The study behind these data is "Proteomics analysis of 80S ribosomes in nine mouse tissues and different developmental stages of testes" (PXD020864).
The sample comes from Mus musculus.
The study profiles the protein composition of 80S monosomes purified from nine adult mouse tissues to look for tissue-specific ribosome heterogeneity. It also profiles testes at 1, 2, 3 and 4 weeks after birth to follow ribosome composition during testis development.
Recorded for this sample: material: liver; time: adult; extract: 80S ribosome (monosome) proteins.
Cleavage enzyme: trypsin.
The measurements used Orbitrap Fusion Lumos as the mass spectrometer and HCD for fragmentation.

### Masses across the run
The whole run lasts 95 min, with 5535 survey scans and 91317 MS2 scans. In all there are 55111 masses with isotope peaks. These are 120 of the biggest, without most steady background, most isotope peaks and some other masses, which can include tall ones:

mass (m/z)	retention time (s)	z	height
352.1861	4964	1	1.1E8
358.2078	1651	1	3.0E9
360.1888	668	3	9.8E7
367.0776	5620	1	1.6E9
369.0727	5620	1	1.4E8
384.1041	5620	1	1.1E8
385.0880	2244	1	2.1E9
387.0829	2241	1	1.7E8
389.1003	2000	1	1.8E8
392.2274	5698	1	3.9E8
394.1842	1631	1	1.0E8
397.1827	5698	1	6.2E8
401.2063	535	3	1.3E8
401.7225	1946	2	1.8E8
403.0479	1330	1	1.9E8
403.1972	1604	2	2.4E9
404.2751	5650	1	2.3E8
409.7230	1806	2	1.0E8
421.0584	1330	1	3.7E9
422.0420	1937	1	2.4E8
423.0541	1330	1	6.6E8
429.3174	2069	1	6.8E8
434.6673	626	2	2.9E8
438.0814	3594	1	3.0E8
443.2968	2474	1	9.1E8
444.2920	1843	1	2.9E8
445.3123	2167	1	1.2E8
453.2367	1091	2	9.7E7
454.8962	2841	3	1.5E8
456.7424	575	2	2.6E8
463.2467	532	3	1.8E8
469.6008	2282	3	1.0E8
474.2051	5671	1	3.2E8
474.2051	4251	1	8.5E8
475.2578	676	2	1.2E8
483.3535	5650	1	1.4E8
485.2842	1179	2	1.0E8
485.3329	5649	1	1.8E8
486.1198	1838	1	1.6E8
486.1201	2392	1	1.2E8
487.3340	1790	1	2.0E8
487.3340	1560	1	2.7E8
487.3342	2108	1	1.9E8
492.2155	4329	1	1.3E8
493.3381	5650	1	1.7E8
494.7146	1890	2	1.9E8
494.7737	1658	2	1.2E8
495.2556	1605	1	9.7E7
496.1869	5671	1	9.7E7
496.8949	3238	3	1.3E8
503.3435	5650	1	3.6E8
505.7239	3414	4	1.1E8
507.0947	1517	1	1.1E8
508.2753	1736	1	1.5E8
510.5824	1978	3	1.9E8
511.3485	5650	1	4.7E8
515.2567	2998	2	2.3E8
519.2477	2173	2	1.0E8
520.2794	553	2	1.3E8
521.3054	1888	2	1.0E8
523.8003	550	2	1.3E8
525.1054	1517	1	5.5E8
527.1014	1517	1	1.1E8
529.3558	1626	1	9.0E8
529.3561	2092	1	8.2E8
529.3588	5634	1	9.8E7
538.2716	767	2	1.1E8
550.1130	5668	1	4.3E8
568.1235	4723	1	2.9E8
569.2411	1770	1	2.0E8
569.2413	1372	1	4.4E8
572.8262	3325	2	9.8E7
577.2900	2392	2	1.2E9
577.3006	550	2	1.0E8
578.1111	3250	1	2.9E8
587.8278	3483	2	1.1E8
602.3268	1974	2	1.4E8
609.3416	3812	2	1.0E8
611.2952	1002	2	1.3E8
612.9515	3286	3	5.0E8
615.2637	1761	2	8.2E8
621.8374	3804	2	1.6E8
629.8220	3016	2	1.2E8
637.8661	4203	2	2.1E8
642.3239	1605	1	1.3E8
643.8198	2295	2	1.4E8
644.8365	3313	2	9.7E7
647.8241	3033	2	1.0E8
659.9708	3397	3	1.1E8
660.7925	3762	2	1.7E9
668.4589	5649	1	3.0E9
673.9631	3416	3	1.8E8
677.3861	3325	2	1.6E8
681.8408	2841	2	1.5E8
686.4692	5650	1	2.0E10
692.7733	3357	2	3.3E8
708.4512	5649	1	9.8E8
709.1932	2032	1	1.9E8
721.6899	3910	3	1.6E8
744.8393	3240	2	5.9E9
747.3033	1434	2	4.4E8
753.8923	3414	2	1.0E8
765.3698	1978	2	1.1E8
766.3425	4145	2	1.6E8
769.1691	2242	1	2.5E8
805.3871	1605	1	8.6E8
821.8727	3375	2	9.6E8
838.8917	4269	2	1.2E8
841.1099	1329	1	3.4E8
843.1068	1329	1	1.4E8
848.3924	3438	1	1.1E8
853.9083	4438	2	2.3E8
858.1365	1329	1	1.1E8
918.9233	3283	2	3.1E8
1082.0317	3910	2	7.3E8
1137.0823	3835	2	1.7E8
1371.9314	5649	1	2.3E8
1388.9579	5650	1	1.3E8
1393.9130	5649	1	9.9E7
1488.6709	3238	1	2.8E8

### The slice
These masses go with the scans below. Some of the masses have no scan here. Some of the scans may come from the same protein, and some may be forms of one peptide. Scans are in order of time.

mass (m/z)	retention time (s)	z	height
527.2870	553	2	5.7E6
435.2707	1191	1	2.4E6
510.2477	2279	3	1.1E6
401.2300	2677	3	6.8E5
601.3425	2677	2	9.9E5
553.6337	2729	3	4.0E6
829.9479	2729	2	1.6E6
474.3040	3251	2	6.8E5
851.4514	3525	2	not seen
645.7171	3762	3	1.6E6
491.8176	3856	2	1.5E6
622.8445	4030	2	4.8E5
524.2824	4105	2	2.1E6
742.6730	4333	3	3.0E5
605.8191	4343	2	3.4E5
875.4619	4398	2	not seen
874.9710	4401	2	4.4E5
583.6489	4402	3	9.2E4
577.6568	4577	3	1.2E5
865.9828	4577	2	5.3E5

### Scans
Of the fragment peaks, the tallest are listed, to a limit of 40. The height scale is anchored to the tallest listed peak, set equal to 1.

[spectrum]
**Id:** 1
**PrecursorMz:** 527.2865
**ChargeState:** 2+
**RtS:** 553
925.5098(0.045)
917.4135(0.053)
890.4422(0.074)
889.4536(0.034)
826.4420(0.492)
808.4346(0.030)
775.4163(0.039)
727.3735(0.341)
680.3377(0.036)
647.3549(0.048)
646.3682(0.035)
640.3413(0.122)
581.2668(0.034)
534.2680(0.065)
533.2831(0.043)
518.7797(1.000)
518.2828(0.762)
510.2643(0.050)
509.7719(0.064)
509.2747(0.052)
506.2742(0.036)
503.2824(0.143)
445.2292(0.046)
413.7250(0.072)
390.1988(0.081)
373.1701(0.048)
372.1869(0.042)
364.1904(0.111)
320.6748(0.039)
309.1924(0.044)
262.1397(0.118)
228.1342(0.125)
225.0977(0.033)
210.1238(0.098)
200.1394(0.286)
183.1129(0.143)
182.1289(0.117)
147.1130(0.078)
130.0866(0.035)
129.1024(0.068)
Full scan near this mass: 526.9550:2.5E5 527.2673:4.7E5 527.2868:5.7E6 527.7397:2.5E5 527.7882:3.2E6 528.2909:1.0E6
Matched peaks:
m/z 518.7797: prec-NH3²⁺
m/z 518.2828: prec-H2O²⁺
m/z 826.4420: y7
m/z 727.3735: y6
m/z 200.1394: a2
m/z 503.2824: y4
m/z 228.1342: b2
m/z 640.3413: y5
m/z 262.1397: y2
m/z 364.1904: y6²⁺
m/z 210.1238: b2-H2O
m/z 390.1988: y3
m/z 147.1130: y1
m/z 890.4422: b8-NH3
m/z 413.7250: y7²⁺
m/z 129.1024: y1-H2O
m/z 534.2680: b5-NH3
m/z 647.3549: b6-NH3
m/z 373.1701: y3-NH3
m/z 445.2292: b8-H2O²⁺
m/z 925.5098: y8
m/z 309.1924: b3-H2O
m/z 533.2831: b5-H2O
m/z 372.1869: y3-H2O
m/z 775.4163: b7-NH3
m/z 320.6748: y5²⁺
m/z 130.0866: y1-NH3
m/z 646.3682: b6-H2O
m/z 889.4536: b8-H2O
m/z 225.0977: internal SH
m/z 808.4346: y7-H2O
Proposed peptides: {"QVVSHLQDK": "confident"}
Source protein: Retinol dehydrogenase 7 (Rdh7, O88451) (or a close relative)

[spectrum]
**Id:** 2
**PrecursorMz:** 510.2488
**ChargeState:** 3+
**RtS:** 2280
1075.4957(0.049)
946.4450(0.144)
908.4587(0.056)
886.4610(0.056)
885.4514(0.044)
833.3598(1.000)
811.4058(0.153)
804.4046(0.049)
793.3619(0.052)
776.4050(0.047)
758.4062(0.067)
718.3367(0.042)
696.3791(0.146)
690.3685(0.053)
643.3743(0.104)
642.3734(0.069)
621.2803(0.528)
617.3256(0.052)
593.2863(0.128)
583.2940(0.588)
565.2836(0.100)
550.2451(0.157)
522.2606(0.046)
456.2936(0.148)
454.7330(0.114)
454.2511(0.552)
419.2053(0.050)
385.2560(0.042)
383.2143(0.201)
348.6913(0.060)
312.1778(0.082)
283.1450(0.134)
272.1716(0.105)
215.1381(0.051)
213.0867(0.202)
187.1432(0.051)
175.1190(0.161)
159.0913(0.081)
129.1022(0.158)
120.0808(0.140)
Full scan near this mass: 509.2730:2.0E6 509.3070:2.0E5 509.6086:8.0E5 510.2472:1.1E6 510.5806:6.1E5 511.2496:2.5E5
Matched peaks:
m/z 833.3598: b7
m/z 583.2940: y5
m/z 454.2511: y4
m/z 621.2803: b5
m/z 213.0867: internal PD
m/z 383.2143: y3
m/z 175.1190: y1
m/z 550.2451: b4
m/z 811.4058: y7
m/z 696.3791: y6
m/z 946.4450: b8
m/z 120.0808: F immonium
m/z 283.1450: y5-H2O²⁺
m/z 593.2863: a5
m/z 454.7330: y8²⁺
m/z 565.2836: y5-H2O
m/z 312.1778: y2
m/z 348.6913: y6²⁺
m/z 908.4587: y8
m/z 419.2053: b3
m/z 1075.4957: b9
m/z 718.3367: b6
Proposed peptides: {"DRFMAPDIEAAHR": "confident"}
Source protein: Histidine ammonia-lyase (Hal, P35492)

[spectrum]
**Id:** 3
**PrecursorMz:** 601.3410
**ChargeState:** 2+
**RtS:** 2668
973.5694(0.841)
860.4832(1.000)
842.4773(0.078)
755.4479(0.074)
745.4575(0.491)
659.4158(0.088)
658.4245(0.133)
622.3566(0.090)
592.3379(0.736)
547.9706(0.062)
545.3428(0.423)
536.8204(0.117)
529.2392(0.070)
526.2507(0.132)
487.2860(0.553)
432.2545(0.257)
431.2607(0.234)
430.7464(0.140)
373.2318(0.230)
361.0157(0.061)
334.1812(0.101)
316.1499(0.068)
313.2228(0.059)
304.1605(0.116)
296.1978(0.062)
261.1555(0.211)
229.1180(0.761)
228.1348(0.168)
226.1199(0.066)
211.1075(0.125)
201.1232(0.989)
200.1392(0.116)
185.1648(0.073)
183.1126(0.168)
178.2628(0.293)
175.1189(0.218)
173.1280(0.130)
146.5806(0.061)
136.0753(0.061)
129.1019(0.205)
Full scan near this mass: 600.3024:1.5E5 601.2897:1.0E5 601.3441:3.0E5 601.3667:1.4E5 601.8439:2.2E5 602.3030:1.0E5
Matched peaks:
m/z 860.4832: y7
m/z 201.1232: a2
m/z 973.5694: y8
m/z 229.1180: b2
m/z 592.3379: prec-H2O²⁺
m/z 487.2860: y8²⁺
m/z 745.4575: y6
m/z 545.3428: y4
m/z 432.2545: y3
m/z 373.2318: y6²⁺
m/z 175.1189: y1
m/z 430.7464: y7²⁺
m/z 658.4245: y5
m/z 526.2507: b5-H2O
m/z 211.1075: b2-H2O
m/z 536.8204: y9²⁺
m/z 304.1605: y2
m/z 842.4773: y7-H2O
m/z 316.1499: internal IDS
Proposed peptides: {"EVIDSIIKER": "confident"}
Source protein: Histidine ammonia-lyase (Hal, P35492)

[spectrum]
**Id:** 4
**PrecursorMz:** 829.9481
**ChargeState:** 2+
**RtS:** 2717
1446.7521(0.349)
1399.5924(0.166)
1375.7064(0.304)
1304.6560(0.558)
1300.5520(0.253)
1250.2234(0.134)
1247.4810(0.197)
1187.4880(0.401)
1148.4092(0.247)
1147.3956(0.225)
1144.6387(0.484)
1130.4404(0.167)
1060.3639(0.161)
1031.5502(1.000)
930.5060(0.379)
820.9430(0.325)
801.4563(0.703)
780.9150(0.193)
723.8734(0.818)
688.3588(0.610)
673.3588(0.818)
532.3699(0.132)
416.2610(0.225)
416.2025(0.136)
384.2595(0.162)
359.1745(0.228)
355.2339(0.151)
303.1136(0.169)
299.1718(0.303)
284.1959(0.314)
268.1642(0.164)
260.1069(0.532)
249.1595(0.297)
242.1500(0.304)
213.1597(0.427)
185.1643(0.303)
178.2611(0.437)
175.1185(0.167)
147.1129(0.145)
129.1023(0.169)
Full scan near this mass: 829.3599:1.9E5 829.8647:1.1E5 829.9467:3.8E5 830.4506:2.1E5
Matched peaks:
m/z 1031.5502: y9
m/z 673.3588: y6
m/z 723.8734: y13²⁺
m/z 801.4563: y7
m/z 688.3588: y12²⁺
m/z 1304.6560: y11
m/z 1144.6387: y10
m/z 213.1597: b2
m/z 930.5060: y8
m/z 1446.7521: y13
m/z 820.9430: prec-H2O²⁺
m/z 284.1959: b3
m/z 1375.7064: y12
m/z 242.1500: internal QL
m/z 185.1643: a2
m/z 416.2610: y3
m/z 303.1136: internal AAC(+57.02)
m/z 175.1185: y1
m/z 355.2339: b4
Proposed peptides: {"VLAAC(+57.02)LTEKGAEQLR": "confident"}
Source protein: Retinol dehydrogenase 7 (Rdh7, O88451)

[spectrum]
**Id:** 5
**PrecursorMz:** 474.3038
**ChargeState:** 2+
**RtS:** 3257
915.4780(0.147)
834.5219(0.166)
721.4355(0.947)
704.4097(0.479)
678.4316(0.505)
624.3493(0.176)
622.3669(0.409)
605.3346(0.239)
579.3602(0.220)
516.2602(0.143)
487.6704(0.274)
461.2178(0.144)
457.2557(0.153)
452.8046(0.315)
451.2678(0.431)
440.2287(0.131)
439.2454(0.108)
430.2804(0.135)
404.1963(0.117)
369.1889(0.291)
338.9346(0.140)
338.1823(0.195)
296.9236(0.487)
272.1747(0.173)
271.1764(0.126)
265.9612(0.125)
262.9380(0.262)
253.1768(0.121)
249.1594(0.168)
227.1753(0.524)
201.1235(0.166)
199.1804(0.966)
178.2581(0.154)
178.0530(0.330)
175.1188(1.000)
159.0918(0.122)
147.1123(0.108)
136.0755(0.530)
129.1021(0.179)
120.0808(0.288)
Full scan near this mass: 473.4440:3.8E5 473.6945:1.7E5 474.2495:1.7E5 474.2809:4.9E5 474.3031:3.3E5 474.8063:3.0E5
Matched peaks:
m/z 175.1188: y1
m/z 199.1804: a2
m/z 721.4355: y5
m/z 136.0755: Y immonium
m/z 227.1753: b2
m/z 704.4097: y5-NH3
m/z 451.2678: y3
m/z 622.3669: y4
m/z 605.3346: y4-NH3
m/z 338.1823: y2
m/z 834.5219: y6
m/z 271.1764: internal VK(+43.01)
Proposed peptides: {"LLVK(+43.01)LYR": "fairly confident"}
Source protein: Large ribosomal subunit protein eL18 (Rpl18, P35980)

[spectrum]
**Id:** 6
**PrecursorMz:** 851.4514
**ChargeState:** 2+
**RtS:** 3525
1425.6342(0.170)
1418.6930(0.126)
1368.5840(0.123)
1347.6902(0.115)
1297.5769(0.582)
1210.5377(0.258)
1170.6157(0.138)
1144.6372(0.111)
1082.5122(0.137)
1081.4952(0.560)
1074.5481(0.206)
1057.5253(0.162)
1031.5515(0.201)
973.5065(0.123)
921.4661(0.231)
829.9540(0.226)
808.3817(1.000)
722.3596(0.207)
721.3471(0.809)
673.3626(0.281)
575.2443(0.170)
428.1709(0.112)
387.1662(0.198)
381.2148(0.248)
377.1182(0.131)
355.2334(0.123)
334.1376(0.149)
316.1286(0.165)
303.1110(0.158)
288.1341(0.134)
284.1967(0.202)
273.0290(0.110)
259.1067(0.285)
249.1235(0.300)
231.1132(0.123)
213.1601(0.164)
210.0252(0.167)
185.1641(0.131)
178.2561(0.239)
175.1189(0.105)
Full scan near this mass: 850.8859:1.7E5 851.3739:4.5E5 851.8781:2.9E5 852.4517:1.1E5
Compared with scan 4, the neutral mass is about 43.01 Da heavier. The peaks in common include that scan's b2, b3, b4, y1 and y6. Moved by the same mass: scan 4's y8 to 973.5065, y9 to 1074.5481, y12 to 1418.6930.
Matched peaks:
m/z 673.3626: y6
m/z 1074.5481: y9
m/z 284.1967: b3
m/z 213.1601: b2
m/z 1057.5253: y9-NH3
m/z 303.1110: internal AAC(+57.02)
m/z 1170.6157: y10-NH3
m/z 185.1641: a2
m/z 1418.6930: y12
m/z 355.2334: b4
m/z 973.5065: y8
m/z 175.1189: y1
Proposed peptides: {"VLAAC(+57.02)LTEK(+43.01)GAEQLR": "fairly confident"}
Source protein: Retinol dehydrogenase 7 (Rdh7, O88451)

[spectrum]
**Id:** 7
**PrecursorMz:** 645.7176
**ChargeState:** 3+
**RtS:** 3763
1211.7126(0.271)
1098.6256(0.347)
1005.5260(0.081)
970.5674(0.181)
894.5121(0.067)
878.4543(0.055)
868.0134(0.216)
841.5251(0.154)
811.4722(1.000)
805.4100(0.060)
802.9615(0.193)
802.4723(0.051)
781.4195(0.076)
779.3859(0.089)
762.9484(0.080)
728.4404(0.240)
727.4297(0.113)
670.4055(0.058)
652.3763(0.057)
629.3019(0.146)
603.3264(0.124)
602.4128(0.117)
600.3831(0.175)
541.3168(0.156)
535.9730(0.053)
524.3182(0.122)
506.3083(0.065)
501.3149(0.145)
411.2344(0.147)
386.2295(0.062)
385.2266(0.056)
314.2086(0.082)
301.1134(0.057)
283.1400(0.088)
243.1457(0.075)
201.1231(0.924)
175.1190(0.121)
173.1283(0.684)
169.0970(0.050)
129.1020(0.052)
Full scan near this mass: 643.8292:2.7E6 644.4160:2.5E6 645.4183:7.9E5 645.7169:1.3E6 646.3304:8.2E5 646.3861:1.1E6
Matched peaks:
m/z 811.4722: y14²⁺
m/z 201.1231: b2
m/z 173.1283: a2
m/z 1098.6256: y9
m/z 1211.7126: y10
m/z 728.4404: y6
m/z 868.0134: y15²⁺
m/z 802.9615: y14-NH3²⁺
m/z 970.5674: y8
m/z 600.3831: y5
m/z 541.3168: y14³⁺
m/z 841.5251: y7
m/z 411.2344: internal PANK
m/z 501.3149: y4
m/z 524.3182: internal PANKL
m/z 175.1190: y1
m/z 727.4297: y12²⁺
m/z 283.1400: internal PAN
m/z 314.2086: b3
m/z 762.9484: y13²⁺
m/z 243.1457: internal NK
m/z 670.4055: y11²⁺
m/z 652.3763: internal PANKLQ
m/z 802.4723: y14-H2O²⁺
m/z 169.0970: internal PA
Proposed peptides: {"TVIPANKLQELQVNLVR": "confident"}
Source protein: Histidine ammonia-lyase (Hal, P35492)

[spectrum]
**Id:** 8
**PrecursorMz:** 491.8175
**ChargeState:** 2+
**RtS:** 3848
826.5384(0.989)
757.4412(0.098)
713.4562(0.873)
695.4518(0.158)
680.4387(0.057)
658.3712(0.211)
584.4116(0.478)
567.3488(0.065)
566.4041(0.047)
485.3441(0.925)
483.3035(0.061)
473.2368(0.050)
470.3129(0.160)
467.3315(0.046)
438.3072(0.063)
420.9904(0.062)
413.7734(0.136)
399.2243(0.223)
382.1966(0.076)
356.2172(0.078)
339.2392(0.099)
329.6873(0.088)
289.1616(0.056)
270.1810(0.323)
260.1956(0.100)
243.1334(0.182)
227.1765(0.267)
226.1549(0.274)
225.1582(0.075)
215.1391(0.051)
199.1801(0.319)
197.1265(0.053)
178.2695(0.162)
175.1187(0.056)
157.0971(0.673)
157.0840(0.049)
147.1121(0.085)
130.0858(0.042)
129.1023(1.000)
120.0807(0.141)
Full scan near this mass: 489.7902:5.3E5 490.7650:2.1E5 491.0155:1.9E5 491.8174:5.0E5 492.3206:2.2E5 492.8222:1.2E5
Matched peaks:
m/z 129.1023: a1
m/z 826.5384: y7
m/z 485.3441: y4
m/z 713.4562: y6
m/z 157.0971: b1
m/z 584.4116: y5
m/z 270.1810: b2
m/z 226.1549: internal PK
m/z 399.2243: b3
m/z 243.1334: internal LE
m/z 413.7734: y7²⁺
m/z 260.1956: y2
m/z 339.2392: internal PKL
m/z 147.1121: y1
m/z 438.3072: internal VPKL
m/z 483.3035: prec-NH3²⁺
m/z 197.1265: internal VP
m/z 215.1391: internal LE-CO
m/z 467.3315: y4-H2O
m/z 130.0858: y1-NH3
Proposed peptides: {"(+43.01)-ILEVPKLK": "fairly confident"}
Source protein: Large ribosomal subunit protein eL18 (Rpl18, P35980)

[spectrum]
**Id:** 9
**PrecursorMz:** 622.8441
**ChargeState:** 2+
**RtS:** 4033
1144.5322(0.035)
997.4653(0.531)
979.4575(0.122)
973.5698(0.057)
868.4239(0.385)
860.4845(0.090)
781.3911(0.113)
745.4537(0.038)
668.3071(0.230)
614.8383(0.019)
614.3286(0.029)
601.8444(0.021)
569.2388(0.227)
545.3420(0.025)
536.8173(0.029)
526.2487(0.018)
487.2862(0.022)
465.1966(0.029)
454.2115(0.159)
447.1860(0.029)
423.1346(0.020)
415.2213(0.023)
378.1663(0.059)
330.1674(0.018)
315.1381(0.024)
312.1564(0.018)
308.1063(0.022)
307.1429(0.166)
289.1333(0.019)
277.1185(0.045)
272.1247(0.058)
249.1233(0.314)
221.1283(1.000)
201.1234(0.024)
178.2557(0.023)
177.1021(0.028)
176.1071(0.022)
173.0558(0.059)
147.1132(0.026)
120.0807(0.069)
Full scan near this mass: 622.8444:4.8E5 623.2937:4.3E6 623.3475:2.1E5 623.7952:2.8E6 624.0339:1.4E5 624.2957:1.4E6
Matched peaks:
m/z 860.4845: y7
m/z 173.0558: b1
m/z 272.1247: b2
m/z 973.5698: y8
m/z 745.4537: y6
m/z 614.3286: prec-NH3²⁺
m/z 536.8173: y9²⁺
m/z 545.3420: y4
m/z 487.2862: y8²⁺
Proposed peptides: {"(+43.01)-EVIDSIIKER": "tentative"}
Source protein: Histidine ammonia-lyase (Hal, P35492), if the peptide is right

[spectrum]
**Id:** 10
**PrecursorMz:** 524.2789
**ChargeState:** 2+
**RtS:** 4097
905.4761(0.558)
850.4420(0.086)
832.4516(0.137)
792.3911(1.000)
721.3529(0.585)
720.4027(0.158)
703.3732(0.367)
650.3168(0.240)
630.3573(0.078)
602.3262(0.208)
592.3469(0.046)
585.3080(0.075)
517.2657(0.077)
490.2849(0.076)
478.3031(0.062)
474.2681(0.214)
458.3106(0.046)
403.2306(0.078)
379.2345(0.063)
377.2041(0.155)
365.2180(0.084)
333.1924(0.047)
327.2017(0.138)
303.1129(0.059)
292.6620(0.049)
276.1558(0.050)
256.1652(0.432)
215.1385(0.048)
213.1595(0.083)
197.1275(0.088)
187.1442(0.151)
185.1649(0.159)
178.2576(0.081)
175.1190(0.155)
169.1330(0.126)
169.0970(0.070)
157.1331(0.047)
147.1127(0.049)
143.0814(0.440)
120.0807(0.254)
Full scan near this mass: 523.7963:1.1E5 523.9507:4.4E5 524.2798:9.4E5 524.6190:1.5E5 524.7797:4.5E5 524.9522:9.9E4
Matched peaks:
m/z 792.3911: y7
m/z 721.3529: y6
m/z 905.4761: y8
m/z 143.0814: b1
m/z 256.1652: b2
m/z 650.3168: y5
m/z 377.2041: y3
m/z 187.1442: internal LT-CO
m/z 327.2017: b3
m/z 197.1275: internal LT-H2O
m/z 490.2849: y4
m/z 303.1129: internal AAC(+57.02)
m/z 276.1558: y2
m/z 147.1127: y1
m/z 215.1385: internal LT
Proposed peptides: {"(+43.01)-VLAAC(+57.02)LTEK": "fairly confident"}
Source protein: Retinol dehydrogenase 7 (Rdh7, O88451) (or a close relative)

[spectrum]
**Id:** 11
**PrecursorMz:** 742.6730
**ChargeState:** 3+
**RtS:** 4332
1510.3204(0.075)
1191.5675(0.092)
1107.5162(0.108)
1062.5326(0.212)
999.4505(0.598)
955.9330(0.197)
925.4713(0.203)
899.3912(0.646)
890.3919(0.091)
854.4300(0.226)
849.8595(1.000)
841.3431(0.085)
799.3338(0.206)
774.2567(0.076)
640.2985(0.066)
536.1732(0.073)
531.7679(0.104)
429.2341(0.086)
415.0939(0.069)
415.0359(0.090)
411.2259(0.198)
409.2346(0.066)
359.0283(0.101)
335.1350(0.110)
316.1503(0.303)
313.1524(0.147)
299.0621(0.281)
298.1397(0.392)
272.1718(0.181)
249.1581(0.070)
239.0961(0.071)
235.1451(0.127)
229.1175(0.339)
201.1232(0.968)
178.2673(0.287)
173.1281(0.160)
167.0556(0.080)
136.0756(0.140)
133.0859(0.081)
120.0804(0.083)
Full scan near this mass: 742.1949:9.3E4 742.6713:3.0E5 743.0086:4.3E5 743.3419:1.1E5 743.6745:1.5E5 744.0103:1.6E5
Matched peaks:
m/z 849.8595: y14²⁺
m/z 201.1232: a2
m/z 899.3912: y15²⁺
m/z 999.4505: y17²⁺
m/z 298.1397: b3-H2O
m/z 229.1175: b2
m/z 316.1503: b3
m/z 854.4300: y7
m/z 1062.5326: y9
m/z 799.3338: y13²⁺
m/z 925.4713: y8
m/z 411.2259: b4-H2O
m/z 955.9330: y16²⁺
m/z 272.1718: y2
m/z 531.7679: y9²⁺
m/z 1191.5675: y10
m/z 890.3919: y15-H2O²⁺
m/z 429.2341: b4
m/z 841.3431: y14-NH3²⁺
m/z 409.2346: y3
m/z 640.2985: y5
Proposed peptides: {"DLSLVTDC(+57.02)MEHALTAC(+57.02)HPR": "confident"}
Source protein: a variant or close relative of Retinol dehydrogenase 7 (Rdh7, O88451)

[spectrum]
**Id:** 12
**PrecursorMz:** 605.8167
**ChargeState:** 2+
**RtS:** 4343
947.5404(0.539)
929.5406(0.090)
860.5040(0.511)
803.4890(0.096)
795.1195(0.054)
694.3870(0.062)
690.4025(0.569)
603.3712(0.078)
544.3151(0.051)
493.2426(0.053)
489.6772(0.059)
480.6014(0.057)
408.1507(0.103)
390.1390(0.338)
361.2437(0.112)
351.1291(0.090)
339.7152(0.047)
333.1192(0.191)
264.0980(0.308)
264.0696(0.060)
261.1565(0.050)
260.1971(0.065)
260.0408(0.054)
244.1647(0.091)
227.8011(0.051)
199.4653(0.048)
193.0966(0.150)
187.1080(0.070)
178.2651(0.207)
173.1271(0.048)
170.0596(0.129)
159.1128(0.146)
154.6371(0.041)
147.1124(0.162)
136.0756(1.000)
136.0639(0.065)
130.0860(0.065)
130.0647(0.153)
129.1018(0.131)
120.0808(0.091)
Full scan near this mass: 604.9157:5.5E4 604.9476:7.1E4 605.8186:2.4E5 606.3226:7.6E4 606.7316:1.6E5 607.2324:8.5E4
Matched peaks:
m/z 136.0756: Y immonium
m/z 690.4025: y6
m/z 947.5404: y9
m/z 860.5040: y8
m/z 390.1390: b4-H2O
m/z 264.0980: b2
m/z 333.1192: b3-H2O
m/z 147.1124: y1
m/z 129.1018: y1-H2O
m/z 361.2437: y3
m/z 408.1507: b4
m/z 803.4890: y7
m/z 351.1291: b3
m/z 603.3712: y5
m/z 260.1971: y2
m/z 130.0860: y1-NH3
Proposed peptides: {"(+43.01)-GYSGISLETLK": "leaning"}
Source protein: Histidine ammonia-lyase (Hal, P35492), if the peptide is right

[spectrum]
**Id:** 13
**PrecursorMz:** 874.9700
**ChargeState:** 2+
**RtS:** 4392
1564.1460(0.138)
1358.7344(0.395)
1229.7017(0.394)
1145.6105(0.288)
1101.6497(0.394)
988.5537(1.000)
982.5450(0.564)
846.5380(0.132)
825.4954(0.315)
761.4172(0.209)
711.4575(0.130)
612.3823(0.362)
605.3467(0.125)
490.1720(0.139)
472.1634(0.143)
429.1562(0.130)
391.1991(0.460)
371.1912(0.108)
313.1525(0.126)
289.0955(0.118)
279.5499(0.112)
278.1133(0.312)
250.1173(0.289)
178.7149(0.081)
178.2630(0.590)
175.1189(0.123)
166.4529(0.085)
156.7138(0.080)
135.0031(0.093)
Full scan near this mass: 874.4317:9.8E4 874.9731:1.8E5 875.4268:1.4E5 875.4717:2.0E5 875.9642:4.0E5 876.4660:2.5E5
Matched peaks:
m/z 988.5537: y9
m/z 391.1991: b3
m/z 1358.7344: y12
m/z 1229.7017: y11
m/z 1101.6497: y10
m/z 612.3823: y6
m/z 825.4954: y8
m/z 278.1133: b2
m/z 250.1173: a2
m/z 711.4575: y7
m/z 175.1189: y1
m/z 371.1912: internal LEQ
Proposed peptides: {"NYLEQIYNVPVAAVR": "confident"}
Source protein: Large ribosomal subunit protein uL23m (Mrpl23, O35972)

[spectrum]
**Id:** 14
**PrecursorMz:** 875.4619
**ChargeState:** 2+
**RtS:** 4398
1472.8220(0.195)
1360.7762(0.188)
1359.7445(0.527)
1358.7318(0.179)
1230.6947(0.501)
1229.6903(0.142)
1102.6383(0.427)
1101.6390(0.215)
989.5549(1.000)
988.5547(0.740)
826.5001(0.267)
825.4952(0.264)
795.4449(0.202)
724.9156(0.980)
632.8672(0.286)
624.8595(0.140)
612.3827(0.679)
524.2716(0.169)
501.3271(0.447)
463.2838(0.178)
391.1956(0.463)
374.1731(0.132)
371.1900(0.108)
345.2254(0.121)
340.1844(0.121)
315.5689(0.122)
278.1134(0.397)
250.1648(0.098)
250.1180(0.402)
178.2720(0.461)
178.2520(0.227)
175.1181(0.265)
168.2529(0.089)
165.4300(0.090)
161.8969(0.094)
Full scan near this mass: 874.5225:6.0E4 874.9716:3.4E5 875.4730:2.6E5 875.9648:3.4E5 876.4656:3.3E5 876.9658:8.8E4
Compared with scan 13, this peptide measures about 0.98 Da heavier. Shared peaks include that scan's b2, b3, y1, y6, y8, y9 and y10. Shifted by that mass: that scan's y11 to 1230.6947, y12 to 1359.7445.
Matched peaks:
m/z 988.5547: y9
m/z 612.3827: y6
m/z 1359.7445: y12
m/z 1230.6947: y11
m/z 391.1956: b3
m/z 250.1180: a2
m/z 278.1134: b2
m/z 826.5001: y8 iso1
m/z 175.1181: y1
m/z 825.4952: y8
m/z 1101.6390: y10
m/z 1472.8220: y13
m/z 374.1731: b3-NH3
m/z 345.2254: y3
Proposed peptides: {"NYLEQ(+0.98)IYNVPVAAVR": "fairly confident"}
Source protein: Large ribosomal subunit protein uL23m (Mrpl23, O35972)

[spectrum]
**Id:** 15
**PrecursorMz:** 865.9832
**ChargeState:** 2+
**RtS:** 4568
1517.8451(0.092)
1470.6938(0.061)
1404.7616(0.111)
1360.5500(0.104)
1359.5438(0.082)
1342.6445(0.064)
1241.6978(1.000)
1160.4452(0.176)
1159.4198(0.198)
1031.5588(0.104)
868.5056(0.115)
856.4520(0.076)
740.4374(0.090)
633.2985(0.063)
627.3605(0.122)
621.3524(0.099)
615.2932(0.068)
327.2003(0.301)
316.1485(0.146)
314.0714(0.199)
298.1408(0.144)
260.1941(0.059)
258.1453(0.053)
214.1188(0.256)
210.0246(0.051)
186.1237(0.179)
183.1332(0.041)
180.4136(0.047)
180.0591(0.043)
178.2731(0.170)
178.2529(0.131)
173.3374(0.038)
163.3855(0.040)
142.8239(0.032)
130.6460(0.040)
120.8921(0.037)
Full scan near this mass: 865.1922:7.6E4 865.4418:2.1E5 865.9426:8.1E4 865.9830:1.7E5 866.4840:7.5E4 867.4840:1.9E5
Matched peaks:
m/z 1241.6978: y11
m/z 327.2003: b3
m/z 214.1188: b2
m/z 186.1237: a2
m/z 627.3605: y6
m/z 868.5056: y8
m/z 1404.7616: y12
m/z 1031.5588: y9
m/z 621.3524: y11²⁺
m/z 1517.8451: y13
m/z 740.4374: y7
Proposed peptides: {"NVLYPLYQLGGPQLR": "confident"}
Source protein: Large ribosomal subunit protein uL23m (Mrpl23, O35972)

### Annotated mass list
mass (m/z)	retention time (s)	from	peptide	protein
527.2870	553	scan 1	QVVSHLQDK	Rdh7 (or a close relative)
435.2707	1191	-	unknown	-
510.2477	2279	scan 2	DRFMAPDIEAAHR	Hal
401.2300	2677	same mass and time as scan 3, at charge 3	EVIDSIIKER	Hal
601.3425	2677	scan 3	EVIDSIIKER	Hal
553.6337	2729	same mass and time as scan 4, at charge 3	VLAAC(+57.02)LTEKGAEQLR	Rdh7
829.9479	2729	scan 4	VLAAC(+57.02)LTEKGAEQLR	Rdh7
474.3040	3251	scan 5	LLVK(+43.01)LYR	Rpl18
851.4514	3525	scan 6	VLAAC(+57.02)LTEK(+43.01)GAEQLR	Rdh7
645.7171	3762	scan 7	TVIPANKLQELQVNLVR	Hal
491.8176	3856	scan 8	(+43.01)-ILEVPKLK	Rpl18
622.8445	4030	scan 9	(+43.01)-EVIDSIIKER (only a guess)	Hal, if the peptide is right
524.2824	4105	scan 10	(+43.01)-VLAAC(+57.02)LTEK	Rdh7 (or a close relative)
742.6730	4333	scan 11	DLSLVTDC(+57.02)MEHALTAC(+57.02)HPR	a variant or close relative of Rdh7
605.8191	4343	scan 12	(+43.01)-GYSGISLETLK (uncertain)	Hal, if the peptide is right
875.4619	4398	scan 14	NYLEQ(+0.98)IYNVPVAAVR	Mrpl23
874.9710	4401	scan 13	NYLEQIYNVPVAAVR	Mrpl23
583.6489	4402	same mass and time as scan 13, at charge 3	NYLEQIYNVPVAAVR	Mrpl23
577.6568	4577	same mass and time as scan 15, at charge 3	NVLYPLYQLGGPQLR	Mrpl23
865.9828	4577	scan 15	NVLYPLYQLGGPQLR	Mrpl23

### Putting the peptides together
- Scans 1, 4, 6, 10 and 11: 4 peptides of Retinol dehydrogenase 7 (Rdh7, O88451) or of its close relatives.
- Scans 2, 3 and 7: 3 peptides of Histidine ammonia-lyase (Hal, P35492). These scans cover residues 151-160, 176-192 and 593-605 of its 657 residues. Scans 9 and 12 may belong here too.
- Scans 5 and 8: 2 peptides of Large ribosomal subunit protein eL18 (Rpl18, P35980). These scans cover residues 27-33 and 92-99 of its 188 residues.
- Scans 13, 14 and 15: 2 peptides of Large ribosomal subunit protein uL23m (Mrpl23, O35972). These scans cover residues 4-18 and 55-69 of its 146 residues.